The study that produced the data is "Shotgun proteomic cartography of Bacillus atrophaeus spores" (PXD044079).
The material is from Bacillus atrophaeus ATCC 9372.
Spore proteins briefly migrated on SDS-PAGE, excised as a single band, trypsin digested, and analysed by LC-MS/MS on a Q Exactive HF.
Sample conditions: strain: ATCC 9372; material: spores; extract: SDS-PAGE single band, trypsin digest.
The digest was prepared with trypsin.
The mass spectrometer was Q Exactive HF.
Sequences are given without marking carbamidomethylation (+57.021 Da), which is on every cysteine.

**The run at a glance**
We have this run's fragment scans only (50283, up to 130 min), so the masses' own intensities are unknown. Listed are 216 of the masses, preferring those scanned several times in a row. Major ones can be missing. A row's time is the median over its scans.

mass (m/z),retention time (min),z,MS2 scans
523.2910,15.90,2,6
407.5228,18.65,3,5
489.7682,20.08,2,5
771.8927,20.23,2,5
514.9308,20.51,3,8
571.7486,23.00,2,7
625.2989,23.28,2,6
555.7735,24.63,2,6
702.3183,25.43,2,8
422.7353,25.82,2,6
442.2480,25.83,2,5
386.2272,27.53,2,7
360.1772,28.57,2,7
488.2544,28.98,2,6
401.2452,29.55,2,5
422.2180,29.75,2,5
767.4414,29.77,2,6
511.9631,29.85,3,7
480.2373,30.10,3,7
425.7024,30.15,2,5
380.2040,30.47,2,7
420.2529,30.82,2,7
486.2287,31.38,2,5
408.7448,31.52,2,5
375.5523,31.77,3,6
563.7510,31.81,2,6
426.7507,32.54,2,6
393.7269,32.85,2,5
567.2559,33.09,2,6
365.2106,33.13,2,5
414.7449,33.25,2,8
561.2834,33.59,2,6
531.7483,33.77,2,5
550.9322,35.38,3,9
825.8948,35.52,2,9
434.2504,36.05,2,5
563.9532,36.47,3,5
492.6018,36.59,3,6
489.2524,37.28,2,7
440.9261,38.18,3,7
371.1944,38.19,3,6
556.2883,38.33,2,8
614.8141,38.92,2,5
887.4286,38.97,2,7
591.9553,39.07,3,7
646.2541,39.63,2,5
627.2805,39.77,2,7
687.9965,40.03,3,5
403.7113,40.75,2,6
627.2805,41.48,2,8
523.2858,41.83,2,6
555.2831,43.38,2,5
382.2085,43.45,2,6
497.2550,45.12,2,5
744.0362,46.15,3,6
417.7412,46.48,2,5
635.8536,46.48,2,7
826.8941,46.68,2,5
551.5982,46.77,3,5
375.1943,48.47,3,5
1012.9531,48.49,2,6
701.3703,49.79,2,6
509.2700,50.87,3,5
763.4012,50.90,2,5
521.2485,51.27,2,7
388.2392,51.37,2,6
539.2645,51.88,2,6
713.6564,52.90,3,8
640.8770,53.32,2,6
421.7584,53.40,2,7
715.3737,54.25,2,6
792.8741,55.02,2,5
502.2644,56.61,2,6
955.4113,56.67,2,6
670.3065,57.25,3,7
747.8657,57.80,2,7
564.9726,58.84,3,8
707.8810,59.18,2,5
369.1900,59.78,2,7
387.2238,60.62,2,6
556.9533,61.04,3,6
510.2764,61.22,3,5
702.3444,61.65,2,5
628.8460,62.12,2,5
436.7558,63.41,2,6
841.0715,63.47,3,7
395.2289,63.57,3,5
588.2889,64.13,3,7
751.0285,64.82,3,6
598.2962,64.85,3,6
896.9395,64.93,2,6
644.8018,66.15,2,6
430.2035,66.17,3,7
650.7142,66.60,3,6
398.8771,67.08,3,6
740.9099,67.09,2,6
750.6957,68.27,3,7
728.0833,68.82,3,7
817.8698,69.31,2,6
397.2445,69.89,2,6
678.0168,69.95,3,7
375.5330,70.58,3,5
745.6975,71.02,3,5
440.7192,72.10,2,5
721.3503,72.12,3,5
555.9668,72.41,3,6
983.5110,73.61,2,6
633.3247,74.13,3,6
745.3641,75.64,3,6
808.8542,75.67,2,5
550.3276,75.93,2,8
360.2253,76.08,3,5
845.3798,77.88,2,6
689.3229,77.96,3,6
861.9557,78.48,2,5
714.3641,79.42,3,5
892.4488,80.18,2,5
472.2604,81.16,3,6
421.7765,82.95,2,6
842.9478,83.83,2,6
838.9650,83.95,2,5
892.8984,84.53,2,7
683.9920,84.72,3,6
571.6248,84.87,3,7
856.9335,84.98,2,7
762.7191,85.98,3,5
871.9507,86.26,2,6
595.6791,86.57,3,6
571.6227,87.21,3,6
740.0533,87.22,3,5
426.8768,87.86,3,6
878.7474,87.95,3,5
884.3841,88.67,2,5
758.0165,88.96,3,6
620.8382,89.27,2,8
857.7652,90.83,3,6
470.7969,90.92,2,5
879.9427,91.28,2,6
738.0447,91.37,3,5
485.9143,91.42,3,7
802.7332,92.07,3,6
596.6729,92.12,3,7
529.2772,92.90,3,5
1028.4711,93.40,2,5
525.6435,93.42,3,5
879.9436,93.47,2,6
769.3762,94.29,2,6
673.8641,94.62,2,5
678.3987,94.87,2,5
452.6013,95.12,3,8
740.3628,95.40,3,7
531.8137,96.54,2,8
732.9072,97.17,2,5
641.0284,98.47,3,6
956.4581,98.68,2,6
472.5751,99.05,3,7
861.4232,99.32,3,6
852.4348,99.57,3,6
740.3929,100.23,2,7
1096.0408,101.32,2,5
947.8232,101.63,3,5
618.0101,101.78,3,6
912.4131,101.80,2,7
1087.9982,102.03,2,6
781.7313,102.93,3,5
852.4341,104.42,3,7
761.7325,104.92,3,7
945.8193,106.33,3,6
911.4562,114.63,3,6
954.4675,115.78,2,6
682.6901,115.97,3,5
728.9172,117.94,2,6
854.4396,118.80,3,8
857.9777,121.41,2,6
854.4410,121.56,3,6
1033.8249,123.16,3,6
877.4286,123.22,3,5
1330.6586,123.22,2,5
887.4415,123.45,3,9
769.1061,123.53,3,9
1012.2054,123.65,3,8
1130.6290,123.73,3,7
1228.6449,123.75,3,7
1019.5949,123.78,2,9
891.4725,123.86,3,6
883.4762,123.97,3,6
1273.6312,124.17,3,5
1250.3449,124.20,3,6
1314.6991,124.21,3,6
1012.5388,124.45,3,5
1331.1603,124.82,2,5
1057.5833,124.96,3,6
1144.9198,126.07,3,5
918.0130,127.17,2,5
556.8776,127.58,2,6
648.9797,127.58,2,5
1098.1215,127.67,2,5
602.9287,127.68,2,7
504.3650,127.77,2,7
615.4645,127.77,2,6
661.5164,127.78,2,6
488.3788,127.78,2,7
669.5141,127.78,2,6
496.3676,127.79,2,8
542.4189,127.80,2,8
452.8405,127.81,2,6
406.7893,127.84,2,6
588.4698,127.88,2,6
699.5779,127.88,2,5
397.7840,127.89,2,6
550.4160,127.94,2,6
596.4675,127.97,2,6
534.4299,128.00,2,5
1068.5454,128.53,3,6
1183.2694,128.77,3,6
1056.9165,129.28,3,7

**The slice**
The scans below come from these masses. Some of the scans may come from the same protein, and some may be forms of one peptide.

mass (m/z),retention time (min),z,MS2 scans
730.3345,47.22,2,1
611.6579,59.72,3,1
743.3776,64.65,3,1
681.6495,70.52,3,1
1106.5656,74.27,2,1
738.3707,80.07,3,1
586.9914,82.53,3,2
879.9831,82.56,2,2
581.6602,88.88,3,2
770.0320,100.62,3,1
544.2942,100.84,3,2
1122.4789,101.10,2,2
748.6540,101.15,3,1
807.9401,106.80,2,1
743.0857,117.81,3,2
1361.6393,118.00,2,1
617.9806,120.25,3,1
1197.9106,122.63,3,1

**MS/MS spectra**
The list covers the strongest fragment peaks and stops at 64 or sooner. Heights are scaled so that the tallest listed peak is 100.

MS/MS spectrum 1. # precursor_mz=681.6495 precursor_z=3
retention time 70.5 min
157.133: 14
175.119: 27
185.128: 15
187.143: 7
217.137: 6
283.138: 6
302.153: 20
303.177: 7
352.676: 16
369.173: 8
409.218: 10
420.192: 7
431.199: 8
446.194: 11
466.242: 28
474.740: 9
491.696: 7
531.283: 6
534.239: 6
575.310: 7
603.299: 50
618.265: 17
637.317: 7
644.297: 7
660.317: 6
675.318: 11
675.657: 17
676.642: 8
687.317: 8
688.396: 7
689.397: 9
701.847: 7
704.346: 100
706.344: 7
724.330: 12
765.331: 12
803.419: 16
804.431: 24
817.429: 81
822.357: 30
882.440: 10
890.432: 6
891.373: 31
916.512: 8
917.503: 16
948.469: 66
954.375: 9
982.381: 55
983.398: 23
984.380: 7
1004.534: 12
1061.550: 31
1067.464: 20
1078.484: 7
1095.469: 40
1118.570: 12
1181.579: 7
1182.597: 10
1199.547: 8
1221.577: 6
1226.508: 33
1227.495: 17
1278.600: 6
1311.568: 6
Match: MRSENFGCLMITHYQR [99%]
Peak labels: 175.119 (y1); 302.153 (y4++); 303.177 (y2); 352.676 (y5++); 409.218 (y6++); 466.242 (y3); 474.740 (y7++); 491.696 (b8++); 531.283 (y8++); 603.299 (y4); 618.265 (b5); 687.317 (y5-NH3); 704.346 (y5); 765.331 (b6); 817.429 (y6); 822.357 (b7); 948.469 (y7); 982.381 (b8); 1061.550 (y8); 1095.469 (b9); 1221.577 (y9); 1226.508 (b10); 1278.600 (y10)
Likely co-fragmented peptide: GGEGGSIDLAETVR, 2+, precursor 680.84. Ions: 575.310 (y5); 688.396 (y6); 803.419 (y7); 916.512 (y8)

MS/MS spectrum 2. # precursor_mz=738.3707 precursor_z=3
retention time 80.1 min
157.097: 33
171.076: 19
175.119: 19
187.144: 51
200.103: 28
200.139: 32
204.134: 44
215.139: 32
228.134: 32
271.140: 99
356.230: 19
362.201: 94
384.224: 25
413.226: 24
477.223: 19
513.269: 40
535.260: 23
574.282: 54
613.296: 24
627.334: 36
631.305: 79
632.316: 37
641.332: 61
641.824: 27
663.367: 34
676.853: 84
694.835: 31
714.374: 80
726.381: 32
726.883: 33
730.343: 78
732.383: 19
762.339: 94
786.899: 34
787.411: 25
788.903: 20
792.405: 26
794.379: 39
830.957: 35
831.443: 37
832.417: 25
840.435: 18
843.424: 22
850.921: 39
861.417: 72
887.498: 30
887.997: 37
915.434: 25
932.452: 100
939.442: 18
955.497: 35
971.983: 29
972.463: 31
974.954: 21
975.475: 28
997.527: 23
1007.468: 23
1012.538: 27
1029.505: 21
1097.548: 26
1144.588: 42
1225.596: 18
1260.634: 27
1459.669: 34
Match: GVNLEIKGGEFHAVMGPN[Deamidated]GTGK [98%]
Peak labels: 157.097 (b2); 200.139 (int NL-CO); 204.134 (y2); 228.134 (int NL); 271.140 (b3); 356.230 (a4); 362.201 (y4); 384.224 (b4); 477.223 (y5); 513.269 (b5); 535.260 (y11++); 574.282 (y6); 613.296 (y7-H2O); 631.305 (y7); 632.316 (b12-H2O++); 641.332 (b12++); 676.853 (b13++); 726.381 (b14++); 726.883 (b14++ isotope); 730.343 (y15++); 762.339 (y8); 794.379 (y16++); 850.921 (y17++); 861.417 (y9); 915.434 (y18++); 932.452 (y10); 971.983 (y19++); 997.527 (b10); 1144.588 (b11); 1459.669 (y15)

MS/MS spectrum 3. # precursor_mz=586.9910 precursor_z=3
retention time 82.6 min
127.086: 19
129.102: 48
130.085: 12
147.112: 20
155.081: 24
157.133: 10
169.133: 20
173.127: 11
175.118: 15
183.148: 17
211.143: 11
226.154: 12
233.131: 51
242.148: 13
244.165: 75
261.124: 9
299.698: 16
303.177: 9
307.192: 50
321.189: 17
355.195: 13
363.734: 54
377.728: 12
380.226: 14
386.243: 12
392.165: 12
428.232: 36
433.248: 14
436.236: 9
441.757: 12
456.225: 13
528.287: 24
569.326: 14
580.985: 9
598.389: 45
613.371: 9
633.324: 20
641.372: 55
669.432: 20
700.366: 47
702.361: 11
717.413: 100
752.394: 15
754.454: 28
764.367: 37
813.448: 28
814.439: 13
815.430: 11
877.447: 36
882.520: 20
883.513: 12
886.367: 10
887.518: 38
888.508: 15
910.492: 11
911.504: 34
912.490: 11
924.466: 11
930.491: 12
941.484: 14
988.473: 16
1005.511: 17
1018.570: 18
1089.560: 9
Match: KRNEILQLMM[Oxidation]IEPK [95%]
Peak labels: 129.102 (y1-H2O); 130.085 (y1-NH3); 147.112 (y1); 226.154 (y2-H2O); 244.165 (y2); 321.189 (b5++); 355.195 (y3-H2O); 377.728 (b6++); 392.165 (int LMM[Oxidation]); 433.248 (b7-NH3++); 441.757 (b7++); 528.287 (b4); 569.326 (y5-CH4SO); 580.985 (p-H2O+++); 613.371 (a5); 633.324 (y5); 641.372 (b5); 700.366 (y6-CH4SO); 754.454 (b6); 764.367 (y6); 813.448 (y7-CH4SO); 877.447 (y7); 882.520 (b7); 988.473 (y8-NH3); 1005.511 (y8)

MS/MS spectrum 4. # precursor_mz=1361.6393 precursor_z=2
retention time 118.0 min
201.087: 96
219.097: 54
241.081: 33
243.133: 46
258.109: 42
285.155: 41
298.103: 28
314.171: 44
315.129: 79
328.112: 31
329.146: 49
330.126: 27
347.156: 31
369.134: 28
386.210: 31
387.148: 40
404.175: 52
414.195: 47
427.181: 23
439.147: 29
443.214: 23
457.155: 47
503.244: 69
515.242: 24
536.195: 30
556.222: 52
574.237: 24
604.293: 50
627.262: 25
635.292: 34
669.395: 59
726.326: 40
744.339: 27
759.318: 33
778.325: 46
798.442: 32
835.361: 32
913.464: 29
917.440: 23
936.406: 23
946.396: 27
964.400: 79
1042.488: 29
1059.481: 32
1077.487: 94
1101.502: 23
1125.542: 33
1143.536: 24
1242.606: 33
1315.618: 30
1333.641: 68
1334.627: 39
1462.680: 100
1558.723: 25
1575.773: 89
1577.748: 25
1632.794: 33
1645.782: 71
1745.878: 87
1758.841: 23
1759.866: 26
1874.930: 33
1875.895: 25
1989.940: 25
Match: LEAEGYDWIKQELGIEDETVGQEA [99%]
Peak labels: 201.087 (y2-H2O); 219.097 (y2); 243.133 (b2); 258.109 (int QE); 285.155 (int VGQ); 314.171 (b3); 315.129 (int GQE); 329.146 (y3-H2O); 330.126 (y3-NH3); 347.156 (y3); 387.148 (y4-NH3); 404.175 (y4); 414.195 (int VGQE); 443.214 (b4); 503.244 (y5); 604.293 (y6); 778.325 (b7); 936.406 (a8); 946.396 (b8-H2O); 964.400 (b8); 1059.481 (b9-H2O); 1077.487 (b9); 1101.502 (b19-H2O++); 1315.618 (b11-H2O); 1333.641 (b11); 1462.680 (b12); 1558.723 (b13-NH3); 1575.773 (b13); 1632.794 (b14); 1645.782 (y15); 1745.878 (b15); 1874.930 (b16); 1989.940 (b17)

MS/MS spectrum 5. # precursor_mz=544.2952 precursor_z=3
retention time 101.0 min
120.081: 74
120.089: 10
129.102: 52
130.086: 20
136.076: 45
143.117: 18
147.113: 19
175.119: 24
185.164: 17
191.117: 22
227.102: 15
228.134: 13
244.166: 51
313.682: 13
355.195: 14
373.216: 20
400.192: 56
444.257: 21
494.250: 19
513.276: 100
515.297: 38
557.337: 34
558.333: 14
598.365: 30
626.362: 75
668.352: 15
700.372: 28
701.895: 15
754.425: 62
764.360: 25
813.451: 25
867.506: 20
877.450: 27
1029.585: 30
Compared with scan 3, this peptide measures about 128.09 Da lighter. Recurring here: that scan's y1, y2, y6 and y7. Shifted by that mass, divided by the ion's charge: that scan's b4 to 400.192 (b3 here), b5 to 513.276 (b4 here), b6 to 626.362 (b5 here), b6++ to 313.682 (b5++ here), b7 to 754.425 (b6 here).
Match: RNEILQLMM[Oxidation]IEPK [55%]; alternatively RNEILQLM[Oxidation]MIEPK [45%]
The fragments leave the site open.
Peak labels, assuming the first: 129.102 (y1-H2O); 130.086 (y1-NH3); 147.113 (y1); 227.102 (int EP); 244.166 (y2); 313.682 (b5++); 355.195 (y3-H2O); 400.192 (b3); 494.250 (y8-H2O++); 513.276 (b4); 598.365 (a5); 626.362 (b5); 700.372 (y6-CH4SO); 754.425 (b6); 764.360 (y6); 813.451 (y7-CH4SO); 867.506 (b7); 877.450 (y7)

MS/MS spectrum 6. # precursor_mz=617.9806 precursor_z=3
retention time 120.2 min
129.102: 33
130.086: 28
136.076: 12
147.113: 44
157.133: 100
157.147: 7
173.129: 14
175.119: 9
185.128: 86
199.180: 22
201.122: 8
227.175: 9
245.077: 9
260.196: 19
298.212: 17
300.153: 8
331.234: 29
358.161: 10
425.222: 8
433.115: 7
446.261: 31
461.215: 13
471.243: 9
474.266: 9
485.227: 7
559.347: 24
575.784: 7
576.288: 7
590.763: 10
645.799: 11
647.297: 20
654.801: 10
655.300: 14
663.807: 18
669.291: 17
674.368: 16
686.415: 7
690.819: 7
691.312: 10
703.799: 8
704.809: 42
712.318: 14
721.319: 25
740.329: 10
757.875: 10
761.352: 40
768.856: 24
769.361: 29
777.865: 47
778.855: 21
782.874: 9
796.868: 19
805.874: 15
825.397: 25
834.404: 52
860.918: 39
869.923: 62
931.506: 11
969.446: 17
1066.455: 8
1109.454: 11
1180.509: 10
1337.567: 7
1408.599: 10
Match: IAILDEIDSGLDIDALK with a calcium ion in place of two protons (+37.947 Da) (unlocalised) [90%]
Peak labels: 129.102 (y1-H2O); 130.086 (y1-NH3); 147.113 (y1); 157.133 (a2); 185.128 (b2); 199.180 (int IL-CO); 227.175 (int IL); 245.077 (int DE); 260.196 (y2); 298.212 (b3); 300.153 (int IDA); 331.234 (y3); 358.161 (int LDE); 446.261 (y4); 471.243 (int ILDE); 485.227 (y9++); 559.347 (y5); 654.801 (y12-H2O++); 655.300 (y12-NH3++); 663.807 (y12++); 712.318 (y6); 721.319 (y13++); 768.856 (y14-H2O++); 769.361 (y14-H2O++ isotope); 777.865 (y14++); 825.397 (y7); 834.404 (y15++); 860.918 (y16-H2O++); 869.923 (y16++); 969.446 (y9)

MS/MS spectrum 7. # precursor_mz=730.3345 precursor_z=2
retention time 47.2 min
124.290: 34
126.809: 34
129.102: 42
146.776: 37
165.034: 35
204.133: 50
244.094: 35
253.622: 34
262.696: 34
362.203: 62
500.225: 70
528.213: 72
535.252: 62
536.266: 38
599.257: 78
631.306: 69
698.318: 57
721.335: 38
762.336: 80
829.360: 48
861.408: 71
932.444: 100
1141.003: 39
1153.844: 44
Compared with scan 2, this peptide measures about 753.44 Da lighter. Shared peaks include scan 2's y2, y4, y7, y8, y9, y10 and y11++. Moved by the same mass: scan 2's b10 to 244.094 (b3 here).
Match: GGEFHAVMGPN[Deamidated]GTGK [98%]
Peak labels: 129.102 (y1-H2O); 204.133 (y2); 244.094 (b3); 362.203 (y4); 500.225 (a5); 528.213 (b5); 535.252 (y11++); 599.257 (b6); 631.306 (y7); 698.318 (b7); 721.335 (p-H2O++); 762.336 (y8); 829.360 (b8); 861.408 (y9); 932.444 (y10)

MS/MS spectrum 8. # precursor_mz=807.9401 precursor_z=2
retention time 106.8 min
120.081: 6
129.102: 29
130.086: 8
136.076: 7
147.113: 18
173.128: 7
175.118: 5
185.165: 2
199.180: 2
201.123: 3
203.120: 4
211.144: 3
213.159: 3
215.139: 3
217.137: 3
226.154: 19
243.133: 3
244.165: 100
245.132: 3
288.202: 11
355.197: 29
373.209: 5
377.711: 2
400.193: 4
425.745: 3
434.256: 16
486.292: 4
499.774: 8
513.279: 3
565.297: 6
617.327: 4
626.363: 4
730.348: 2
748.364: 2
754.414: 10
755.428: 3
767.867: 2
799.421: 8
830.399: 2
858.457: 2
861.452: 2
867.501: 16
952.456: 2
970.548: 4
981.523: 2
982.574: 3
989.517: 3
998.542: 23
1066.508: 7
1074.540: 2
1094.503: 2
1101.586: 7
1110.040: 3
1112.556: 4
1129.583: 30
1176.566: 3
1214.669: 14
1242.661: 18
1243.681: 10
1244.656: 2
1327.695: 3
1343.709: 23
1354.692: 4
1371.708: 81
Match: RNEILQLMMIEPK [99%]
Peak labels: 129.102 (y1-H2O); 130.086 (y1-NH3); 147.113 (y1); 215.139 (int EI-CO); 217.137 (int LM-CO); 226.154 (y2-H2O); 243.133 (int EI); 244.165 (y2); 245.132 (int LM); 355.197 (y3-H2O); 373.209 (y3); 377.711 (b6++); 400.193 (b3); 425.745 (b7-NH3++); 434.256 (b7++); 486.292 (y4); 499.774 (b8++); 513.279 (b4); 565.297 (b9++); 617.327 (y5); 626.363 (b5); 748.364 (y6); 754.414 (b6); 799.421 (p-NH3++); 861.452 (y7); 867.501 (b7); 970.548 (a8); 981.523 (b8-NH3); 989.517 (y8); 998.542 (b8); 1101.586 (a9); 1112.556 (b9-NH3); 1129.583 (b9); 1214.669 (a10); 1242.661 (b10); 1327.695 (y11-NH3); 1343.709 (a11); 1354.692 (b11-NH3); 1371.708 (b11)

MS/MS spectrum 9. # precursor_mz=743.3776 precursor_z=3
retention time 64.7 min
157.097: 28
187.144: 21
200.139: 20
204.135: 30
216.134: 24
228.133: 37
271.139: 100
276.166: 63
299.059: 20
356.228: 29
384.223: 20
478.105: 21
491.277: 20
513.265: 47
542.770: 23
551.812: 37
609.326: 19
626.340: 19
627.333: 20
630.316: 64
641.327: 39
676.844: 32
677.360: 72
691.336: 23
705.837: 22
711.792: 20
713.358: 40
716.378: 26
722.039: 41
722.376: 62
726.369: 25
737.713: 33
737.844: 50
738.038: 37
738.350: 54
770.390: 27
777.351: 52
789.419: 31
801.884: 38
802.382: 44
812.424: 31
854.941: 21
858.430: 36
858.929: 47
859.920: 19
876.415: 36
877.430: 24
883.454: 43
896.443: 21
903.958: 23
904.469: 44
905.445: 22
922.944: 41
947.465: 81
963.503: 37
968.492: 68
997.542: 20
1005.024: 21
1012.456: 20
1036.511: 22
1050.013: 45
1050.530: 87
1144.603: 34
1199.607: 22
Compared with scan 2, this peptide measures about 15.02 Da heavier. Recurring here: scan 2's b3, b4, b5, b10, b11, b12++, b13++ and y2. Shifted by that mass, divided by the ion's charge: that scan's y8 to 777.351, y10 to 947.465, y11++ to 542.770, y15++ to 737.844, y16++ to 801.884.
Match: GVNLEIKGGEFHAVM[Oxidation]GPNGTGK [99%]
Peak labels: 157.097 (b2); 204.135 (y2); 271.139 (b3); 356.228 (a4); 384.223 (b4); 513.265 (b5); 542.770 (y11++); 609.326 (b6-NH3); 626.340 (b6); 630.316 (y7); 641.327 (b12++); 676.844 (b13++); 705.837 (y15-CH4SO++); 713.358 (y8-CH4SO); 722.039 (p-CH4SO+++); 722.376 (p-CH4SO+++ isotope); 737.713 (p-NH3+++); 737.844 (y15++); 738.350 (y15++ isotope); 777.351 (y8); 801.884 (y16++); 802.382 (y16++ isotope); 812.424 (y9-CH4SO); 858.430 (y17++); 858.929 (y17++ isotope); 876.415 (y9); 883.454 (y10-CH4SO); 922.944 (y18++); 947.465 (y10); 997.542 (b10); 1036.511 (y20++); 1144.603 (b11)

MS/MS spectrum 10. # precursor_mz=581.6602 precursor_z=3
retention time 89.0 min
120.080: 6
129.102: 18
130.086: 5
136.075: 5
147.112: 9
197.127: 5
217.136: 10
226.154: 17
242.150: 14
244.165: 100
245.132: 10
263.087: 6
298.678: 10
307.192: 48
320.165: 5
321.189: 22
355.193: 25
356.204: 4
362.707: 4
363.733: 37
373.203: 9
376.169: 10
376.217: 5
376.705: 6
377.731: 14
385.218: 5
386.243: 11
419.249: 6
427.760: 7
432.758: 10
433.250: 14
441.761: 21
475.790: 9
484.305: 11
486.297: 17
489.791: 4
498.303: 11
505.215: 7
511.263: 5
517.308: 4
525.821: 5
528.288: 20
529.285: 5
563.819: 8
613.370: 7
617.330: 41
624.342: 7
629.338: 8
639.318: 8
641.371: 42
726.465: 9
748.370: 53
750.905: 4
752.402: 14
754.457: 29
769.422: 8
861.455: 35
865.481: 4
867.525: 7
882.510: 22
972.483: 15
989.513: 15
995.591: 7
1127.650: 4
Against scan 3, the neutral mass is about 15.99 Da lighter. Recurring here: scan 3's b5, b5++, b6, b6++, b7, b7++, y1 and y2. Moved by the same mass: scan 3's y5 to 617.330, y6 to 748.370, y7 to 861.455, y8 to 989.513.
Match: KRNEILQLMMIEPK [99%]
Peak labels: 129.102 (y1-H2O); 130.086 (y1-NH3); 147.112 (y1); 217.136 (int LM-CO); 226.154 (y2-H2O); 242.150 (int LQ); 244.165 (y2); 245.132 (int LM); 263.087 (int MM); 321.189 (b5++); 355.193 (y3-H2O); 373.203 (y3); 376.169 (int LMM); 377.731 (b6++); 432.758 (b7-H2O++); 433.250 (b7-NH3++); 441.761 (b7++); 486.297 (y4); 489.791 (b8-NH3++); 498.303 (b8++); 505.215 (int MMIE); 511.263 (b4-NH3); 528.288 (b4); 563.819 (b9++); 617.330 (y5); 624.342 (b5-NH3); 629.338 (b10++); 641.371 (b5); 726.465 (a6); 748.370 (y6); 754.457 (b6); 861.455 (y7); 865.481 (b7-NH3); 882.510 (b7); 972.483 (y8-NH3); 989.513 (y8); 995.591 (b8)

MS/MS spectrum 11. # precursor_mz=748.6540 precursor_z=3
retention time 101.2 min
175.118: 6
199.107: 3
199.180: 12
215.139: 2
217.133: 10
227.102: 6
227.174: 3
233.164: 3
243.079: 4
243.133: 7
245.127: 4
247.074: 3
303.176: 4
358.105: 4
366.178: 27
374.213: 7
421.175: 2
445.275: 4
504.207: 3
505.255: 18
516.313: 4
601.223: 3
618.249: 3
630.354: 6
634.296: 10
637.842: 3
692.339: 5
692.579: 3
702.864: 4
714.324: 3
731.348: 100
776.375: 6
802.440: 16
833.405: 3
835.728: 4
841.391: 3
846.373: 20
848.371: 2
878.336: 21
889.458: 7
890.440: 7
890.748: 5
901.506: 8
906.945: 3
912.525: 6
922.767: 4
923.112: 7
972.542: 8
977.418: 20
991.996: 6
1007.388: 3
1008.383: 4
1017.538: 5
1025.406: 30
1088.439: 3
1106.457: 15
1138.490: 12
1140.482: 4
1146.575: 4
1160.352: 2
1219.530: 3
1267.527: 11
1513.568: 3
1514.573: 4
Match: KMDENMEFLEMDPEMAQR [99%]
Peak labels: 175.118 (y1); 199.107 (int PE-CO); 215.139 (int LE-CO); 227.102 (int PE); 243.133 (int LE); 247.074 (int MD); 303.176 (y2); 366.178 (y6++); 374.213 (y3); 504.207 (b4); 505.255 (y4); 601.223 (b5-NH3); 618.249 (b5); 634.296 (y5); 714.324 (y6-NH3); 731.348 (y6); 846.373 (y7); 878.336 (b7); 977.418 (y8); 1007.388 (b8-H2O); 1008.383 (b8-NH3); 1025.406 (b8); 1088.439 (y9-H2O); 1106.457 (y9); 1138.490 (b9); 1219.530 (y10); 1267.527 (b10)

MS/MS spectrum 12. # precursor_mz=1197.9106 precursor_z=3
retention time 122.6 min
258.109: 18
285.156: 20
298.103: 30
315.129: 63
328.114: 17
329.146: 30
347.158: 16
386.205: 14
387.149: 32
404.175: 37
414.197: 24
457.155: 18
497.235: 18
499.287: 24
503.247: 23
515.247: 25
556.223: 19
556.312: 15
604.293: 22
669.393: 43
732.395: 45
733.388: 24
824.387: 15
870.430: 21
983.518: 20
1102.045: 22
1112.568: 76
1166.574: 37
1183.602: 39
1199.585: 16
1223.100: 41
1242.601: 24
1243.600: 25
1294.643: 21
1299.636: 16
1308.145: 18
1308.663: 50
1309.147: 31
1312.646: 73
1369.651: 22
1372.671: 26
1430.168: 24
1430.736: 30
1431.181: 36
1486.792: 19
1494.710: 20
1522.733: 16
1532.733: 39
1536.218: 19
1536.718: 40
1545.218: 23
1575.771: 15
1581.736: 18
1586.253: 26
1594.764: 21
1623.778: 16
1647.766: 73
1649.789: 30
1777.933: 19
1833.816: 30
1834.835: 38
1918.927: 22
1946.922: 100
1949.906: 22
Relative to scan 4, this peptide measures about 869.45 Da heavier. The peaks in common include scan 4's y3, y4, y5 and y6. Moved by the same mass: scan 4's b2 to 1112.568 (b11 here), b3 to 1183.602 (b12 here), b4 to 1312.646 (b13 here), b7 to 1647.766 (b16 here), b8 to 1833.816 (b17 here).
Match: SGGAELAQRLEAEGYDWIKQELGIEDETVGQEA [99%]
Peak labels: 258.109 (int QE); 285.156 (int VGQ); 315.129 (int GQE); 329.146 (y3-H2O); 347.158 (y3); 386.205 (int KQE); 387.149 (y4-NH3); 404.175 (y4); 414.197 (int VGQE); 497.235 (b6-H2O); 499.287 (int IKQE); 503.247 (y5); 515.247 (b6); 604.293 (y6); 824.387 (b16++); 870.430 (b9); 983.518 (b10); 1102.045 (b20++); 1112.568 (b11); 1166.574 (b21++); 1183.602 (b12); 1223.100 (b22++); 1242.601 (y12-H2O); 1243.600 (y12-H2O isotope); 1294.643 (b13-H2O); 1299.636 (b24-NH3++); 1308.145 (b24++); 1312.646 (b13); 1369.651 (b14); 1372.671 (b25++); 1430.168 (b26++); 1431.181 (y25-NH3++); 1494.710 (b27++); 1532.733 (b15); 1536.218 (b28-H2O++); 1536.718 (b28-NH3++); 1545.218 (b28++); 1586.253 (b29-NH3++); 1594.764 (b29++); 1647.766 (b16); 1833.816 (b17); 1918.927 (a18); 1946.922 (b18)

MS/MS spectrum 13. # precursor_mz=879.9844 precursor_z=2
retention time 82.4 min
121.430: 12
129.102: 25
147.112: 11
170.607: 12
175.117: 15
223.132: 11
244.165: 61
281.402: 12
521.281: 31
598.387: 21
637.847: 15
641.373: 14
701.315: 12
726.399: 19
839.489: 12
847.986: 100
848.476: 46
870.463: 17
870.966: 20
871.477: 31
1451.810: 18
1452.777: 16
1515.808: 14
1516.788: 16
Match: KRNEILQLMM[Oxidation]IEPK [30%]; alternatively KRNEILQLM[Oxidation]MIEPK [30%]
The fragments leave the site open.
Peak labels, assuming the first: 129.102 (y1-H2O); 147.112 (y1); 244.165 (y2); 641.373 (b5); 847.986 (p-CH4SO++); 870.966 (p-H2O++); 871.477 (p-NH3++); 1451.810 (b12-CH4SO); 1515.808 (b12)

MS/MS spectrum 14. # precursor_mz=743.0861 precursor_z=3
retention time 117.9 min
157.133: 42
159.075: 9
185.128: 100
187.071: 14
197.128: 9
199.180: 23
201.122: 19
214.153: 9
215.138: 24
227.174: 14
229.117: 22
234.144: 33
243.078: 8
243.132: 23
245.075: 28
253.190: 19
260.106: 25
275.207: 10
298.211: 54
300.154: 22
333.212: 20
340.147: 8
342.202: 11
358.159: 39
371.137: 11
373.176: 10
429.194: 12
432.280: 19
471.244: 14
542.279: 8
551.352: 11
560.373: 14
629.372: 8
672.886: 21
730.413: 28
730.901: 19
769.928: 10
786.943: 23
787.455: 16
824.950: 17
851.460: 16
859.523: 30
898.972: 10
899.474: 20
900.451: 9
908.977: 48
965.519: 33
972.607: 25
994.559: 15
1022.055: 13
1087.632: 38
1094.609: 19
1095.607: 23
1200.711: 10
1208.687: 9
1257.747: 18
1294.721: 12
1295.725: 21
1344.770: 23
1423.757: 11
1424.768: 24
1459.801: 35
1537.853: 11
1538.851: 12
Against scan 6, the neutral mass is about 375.32 Da heavier. The peaks in common include that scan's b2 and b3. Moved by the same mass, divided by the ion's charge: that scan's y6 to 1087.632 (y10 here), y7 to 1200.711 (y11 here), y9 to 1344.770 (y13 here), y9++ to 672.886 (y13++ here), y12++ to 851.460 (y16++ here).
Match: IAILDEIDSGLDIDALKVVSK [99%]
Peak labels: 157.133 (a2); 185.128 (b2); 199.180 (int IL-CO); 201.122 (int LD-CO); 215.138 (int EI-CO); 227.174 (int IL); 229.117 (int LD); 234.144 (y2); 243.132 (int EI); 245.075 (int DE); 298.211 (b3); 333.212 (y3); 340.147 (int LDE-H2O); 342.202 (int ILD); 358.159 (int LDE); 432.280 (y4); 471.244 (int ILDE); 560.373 (y5); 629.372 (y12++); 672.886 (y13++); 786.943 (y15++); 851.460 (y16++); 859.523 (y8); 908.977 (y17++); 965.519 (y18++); 972.607 (y9); 1022.055 (y19++); 1087.632 (y10); 1200.711 (y11); 1257.747 (y12); 1344.770 (y13); 1459.801 (y14)
Likely co-fragmented peptide: ADLEMQIESLTEELAYLKK, 3+, precursor 742.05. Ions: 187.071 (b2); 275.207 (y2); 300.154 (b3); 429.194 (b4); 551.352 (y4); 1094.609 (y9); 1294.721 (y11); 1423.757 (y12)

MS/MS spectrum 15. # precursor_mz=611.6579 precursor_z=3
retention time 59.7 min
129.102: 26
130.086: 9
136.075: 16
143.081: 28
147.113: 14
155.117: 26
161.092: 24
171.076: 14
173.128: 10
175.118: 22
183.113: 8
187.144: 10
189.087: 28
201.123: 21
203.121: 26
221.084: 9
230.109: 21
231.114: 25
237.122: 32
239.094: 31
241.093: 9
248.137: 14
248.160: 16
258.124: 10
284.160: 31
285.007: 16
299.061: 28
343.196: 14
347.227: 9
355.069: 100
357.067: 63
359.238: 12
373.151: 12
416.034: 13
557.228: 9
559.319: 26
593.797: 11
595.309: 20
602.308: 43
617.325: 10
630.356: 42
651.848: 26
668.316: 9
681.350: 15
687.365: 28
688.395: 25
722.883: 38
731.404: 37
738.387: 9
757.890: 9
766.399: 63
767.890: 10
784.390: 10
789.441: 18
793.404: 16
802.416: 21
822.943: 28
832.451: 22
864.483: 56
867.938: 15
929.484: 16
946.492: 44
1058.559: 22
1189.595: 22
Match: STLSAAIMGHPKYEVTK [99%]
Peak labels: 129.102 (y1-H2O); 130.086 (y1-NH3); 136.075 (imm. Y); 147.113 (y1); 161.092 (a2); 171.076 (b2-H2O); 189.087 (b2); 248.160 (y2); 284.160 (b3-H2O); 343.196 (int LSAA); 347.227 (y3); 595.309 (y10++); 617.325 (int PKYEV); 651.848 (y11++); 687.365 (y12++); 722.883 (y13++); 757.890 (y14-NH3++); 766.399 (y14++); 793.404 (b15++); 822.943 (y15++); 864.483 (y7); 1058.559 (y9); 1189.595 (y10)

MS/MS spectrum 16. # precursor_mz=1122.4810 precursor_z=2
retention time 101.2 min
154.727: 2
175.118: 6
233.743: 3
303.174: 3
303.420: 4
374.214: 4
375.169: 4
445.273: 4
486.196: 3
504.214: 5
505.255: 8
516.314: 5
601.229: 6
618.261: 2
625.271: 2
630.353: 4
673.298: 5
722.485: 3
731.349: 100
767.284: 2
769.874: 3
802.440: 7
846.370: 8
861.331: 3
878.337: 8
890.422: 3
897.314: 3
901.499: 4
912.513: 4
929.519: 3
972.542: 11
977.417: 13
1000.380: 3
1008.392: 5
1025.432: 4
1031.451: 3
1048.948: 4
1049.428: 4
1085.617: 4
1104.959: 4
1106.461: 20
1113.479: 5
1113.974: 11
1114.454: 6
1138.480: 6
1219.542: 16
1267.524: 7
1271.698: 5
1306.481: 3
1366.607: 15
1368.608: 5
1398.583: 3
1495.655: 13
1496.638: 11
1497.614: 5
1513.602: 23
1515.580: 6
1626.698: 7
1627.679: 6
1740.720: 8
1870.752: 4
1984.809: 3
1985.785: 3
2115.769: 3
Same neutral mass as scan 11, at another charge and at about the same time. The peaks in common include scan 11's y2, y3, y4, y6, y7, y8, y9 and y10.
Match: KMDENMEFLEMDPEMAQR [99%]
Peak labels: 175.118 (y1); 303.174 (y2); 374.214 (y3); 375.169 (b3); 486.196 (b4-H2O); 504.214 (b4); 505.255 (y4); 601.229 (b5-NH3); 618.261 (b5); 625.271 (b10-H2O++); 731.349 (y6); 846.370 (y7); 861.331 (b14-H2O++); 878.337 (b7); 977.417 (y8); 1008.392 (b8-NH3); 1049.428 (y17-H2O++); 1106.461 (y9); 1113.479 (p-H2O++); 1113.974 (p-NH3++); 1138.480 (b9); 1219.542 (y10); 1267.524 (b10); 1366.607 (y11); 1398.583 (b11); 1495.655 (y12); 1513.602 (b12); 1626.698 (y13); 1740.720 (y14); 1870.752 (b15); 1984.809 (y16)

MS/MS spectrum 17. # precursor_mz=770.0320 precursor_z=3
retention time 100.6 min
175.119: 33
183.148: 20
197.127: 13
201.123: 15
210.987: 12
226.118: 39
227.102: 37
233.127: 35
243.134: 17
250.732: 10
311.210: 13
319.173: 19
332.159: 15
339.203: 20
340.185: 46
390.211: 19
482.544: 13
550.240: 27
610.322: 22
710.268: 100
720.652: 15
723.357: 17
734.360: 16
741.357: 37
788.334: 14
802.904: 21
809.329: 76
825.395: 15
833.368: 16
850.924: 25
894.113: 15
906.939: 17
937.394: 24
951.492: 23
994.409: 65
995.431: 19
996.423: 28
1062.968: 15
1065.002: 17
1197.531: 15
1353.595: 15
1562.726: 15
Match: no peptide assigned
Part of the spectrum fits: AIPGALNGVMFNQGQVCCAGSR, 3+, precursor 769.70. Ions: 175.119 (y1); 319.173 (y3); 339.203 (b4); 390.211 (y4); 550.240 (y5); 710.268 (y6); 937.394 (y8)

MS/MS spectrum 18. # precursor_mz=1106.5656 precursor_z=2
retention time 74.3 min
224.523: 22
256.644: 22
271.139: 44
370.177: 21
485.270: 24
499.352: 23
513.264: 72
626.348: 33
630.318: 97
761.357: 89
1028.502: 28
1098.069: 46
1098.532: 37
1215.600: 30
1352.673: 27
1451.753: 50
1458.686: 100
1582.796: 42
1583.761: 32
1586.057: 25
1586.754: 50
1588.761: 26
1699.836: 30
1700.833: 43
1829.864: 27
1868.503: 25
Compared with scan 2, this peptide measures about 0.97 Da lighter. Recurring here: scan 2's b3 and b5. Shifted by that mass: scan 2's y7 to 630.318, y8 to 761.357, y15 to 1458.686.
Match: GVNLEIKGGEFHAVMGPNGTGK [90%]
Peak labels: 271.139 (b3); 485.270 (a5); 513.264 (b5); 626.348 (b6); 630.318 (y7); 761.357 (y8); 1028.502 (y20++); 1215.600 (y12); 1352.673 (b13); 1451.753 (b14); 1458.686 (y15); 1582.796 (b15); 1586.754 (y16); 1699.836 (y17); 1700.833 (y17 isotope)

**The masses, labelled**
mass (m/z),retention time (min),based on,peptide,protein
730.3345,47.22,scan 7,GGEFHAVMGPN[Deamidated]GTGK,YurY (A0ABN3ZCF9)
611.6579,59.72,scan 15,STLSAAIMGHPKYEVTK,YurY (A0ABN3ZCF9)
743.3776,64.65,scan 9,GVNLEIKGGEFHAVM[Oxidation]GPNGTGK,YurY (A0ABN3ZCF9)
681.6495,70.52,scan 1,MRSENFGCLMITHYQR,YurY (A0ABN3ZCF9)
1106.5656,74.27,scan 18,GVNLEIKGGEFHAVMGPNGTGK,YurY (A0ABN3ZCF9)
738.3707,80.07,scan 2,GVNLEIKGGEFHAVMGPN[Deamidated]GTGK,YurY (A0ABN3ZCF9)
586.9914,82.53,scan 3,KRNEILQLMM[Oxidation]IEPK,YurY (A0ABN3ZCF9)
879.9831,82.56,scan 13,KRNEILQLMM[Oxidation]IEPK (only a guess),"YurY (A0ABN3ZCF9), if the peptide is right"
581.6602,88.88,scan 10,KRNEILQLMMIEPK,YurY (A0ABN3ZCF9)
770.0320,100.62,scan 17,unknown,-
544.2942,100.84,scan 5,RNEILQLMM[Oxidation]IEPK (site uncertain),YurY (A0ABN3ZCF9)
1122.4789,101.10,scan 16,KMDENMEFLEMDPEMAQR,YurY (A0ABN3ZCF9)
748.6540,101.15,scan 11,KMDENMEFLEMDPEMAQR,YurY (A0ABN3ZCF9)
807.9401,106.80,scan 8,RNEILQLMMIEPK,YurY (A0ABN3ZCF9)
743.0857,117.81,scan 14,IAILDEIDSGLDIDALKVVSK,YurY (A0ABN3ZCF9)
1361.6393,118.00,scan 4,LEAEGYDWIKQELGIEDETVGQEA,YurY (A0ABN3ZCF9)
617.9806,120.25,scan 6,"IAILDEIDSGLDIDALK, carrying a calcium ion in place of two protons (+37.947 Da) at an undetermined site",YurY (A0ABN3ZCF9)
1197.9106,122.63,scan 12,SGGAELAQRLEAEGYDWIKQELGIEDETVGQEA,YurY (A0ABN3ZCF9)

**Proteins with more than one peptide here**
- Scans 1, 2, 3, 4, 5, 6, 7, 8, 9, 10, 11, 12, 14, 15, 16 and 18: 11 peptides of YurY (BATR1942_14270, A0ABN3ZCF9). These scans cover residues 23-61, 125-142, 154-188, 193-208 and 229-261 of its 261 residues. Scan 13 may belong here too.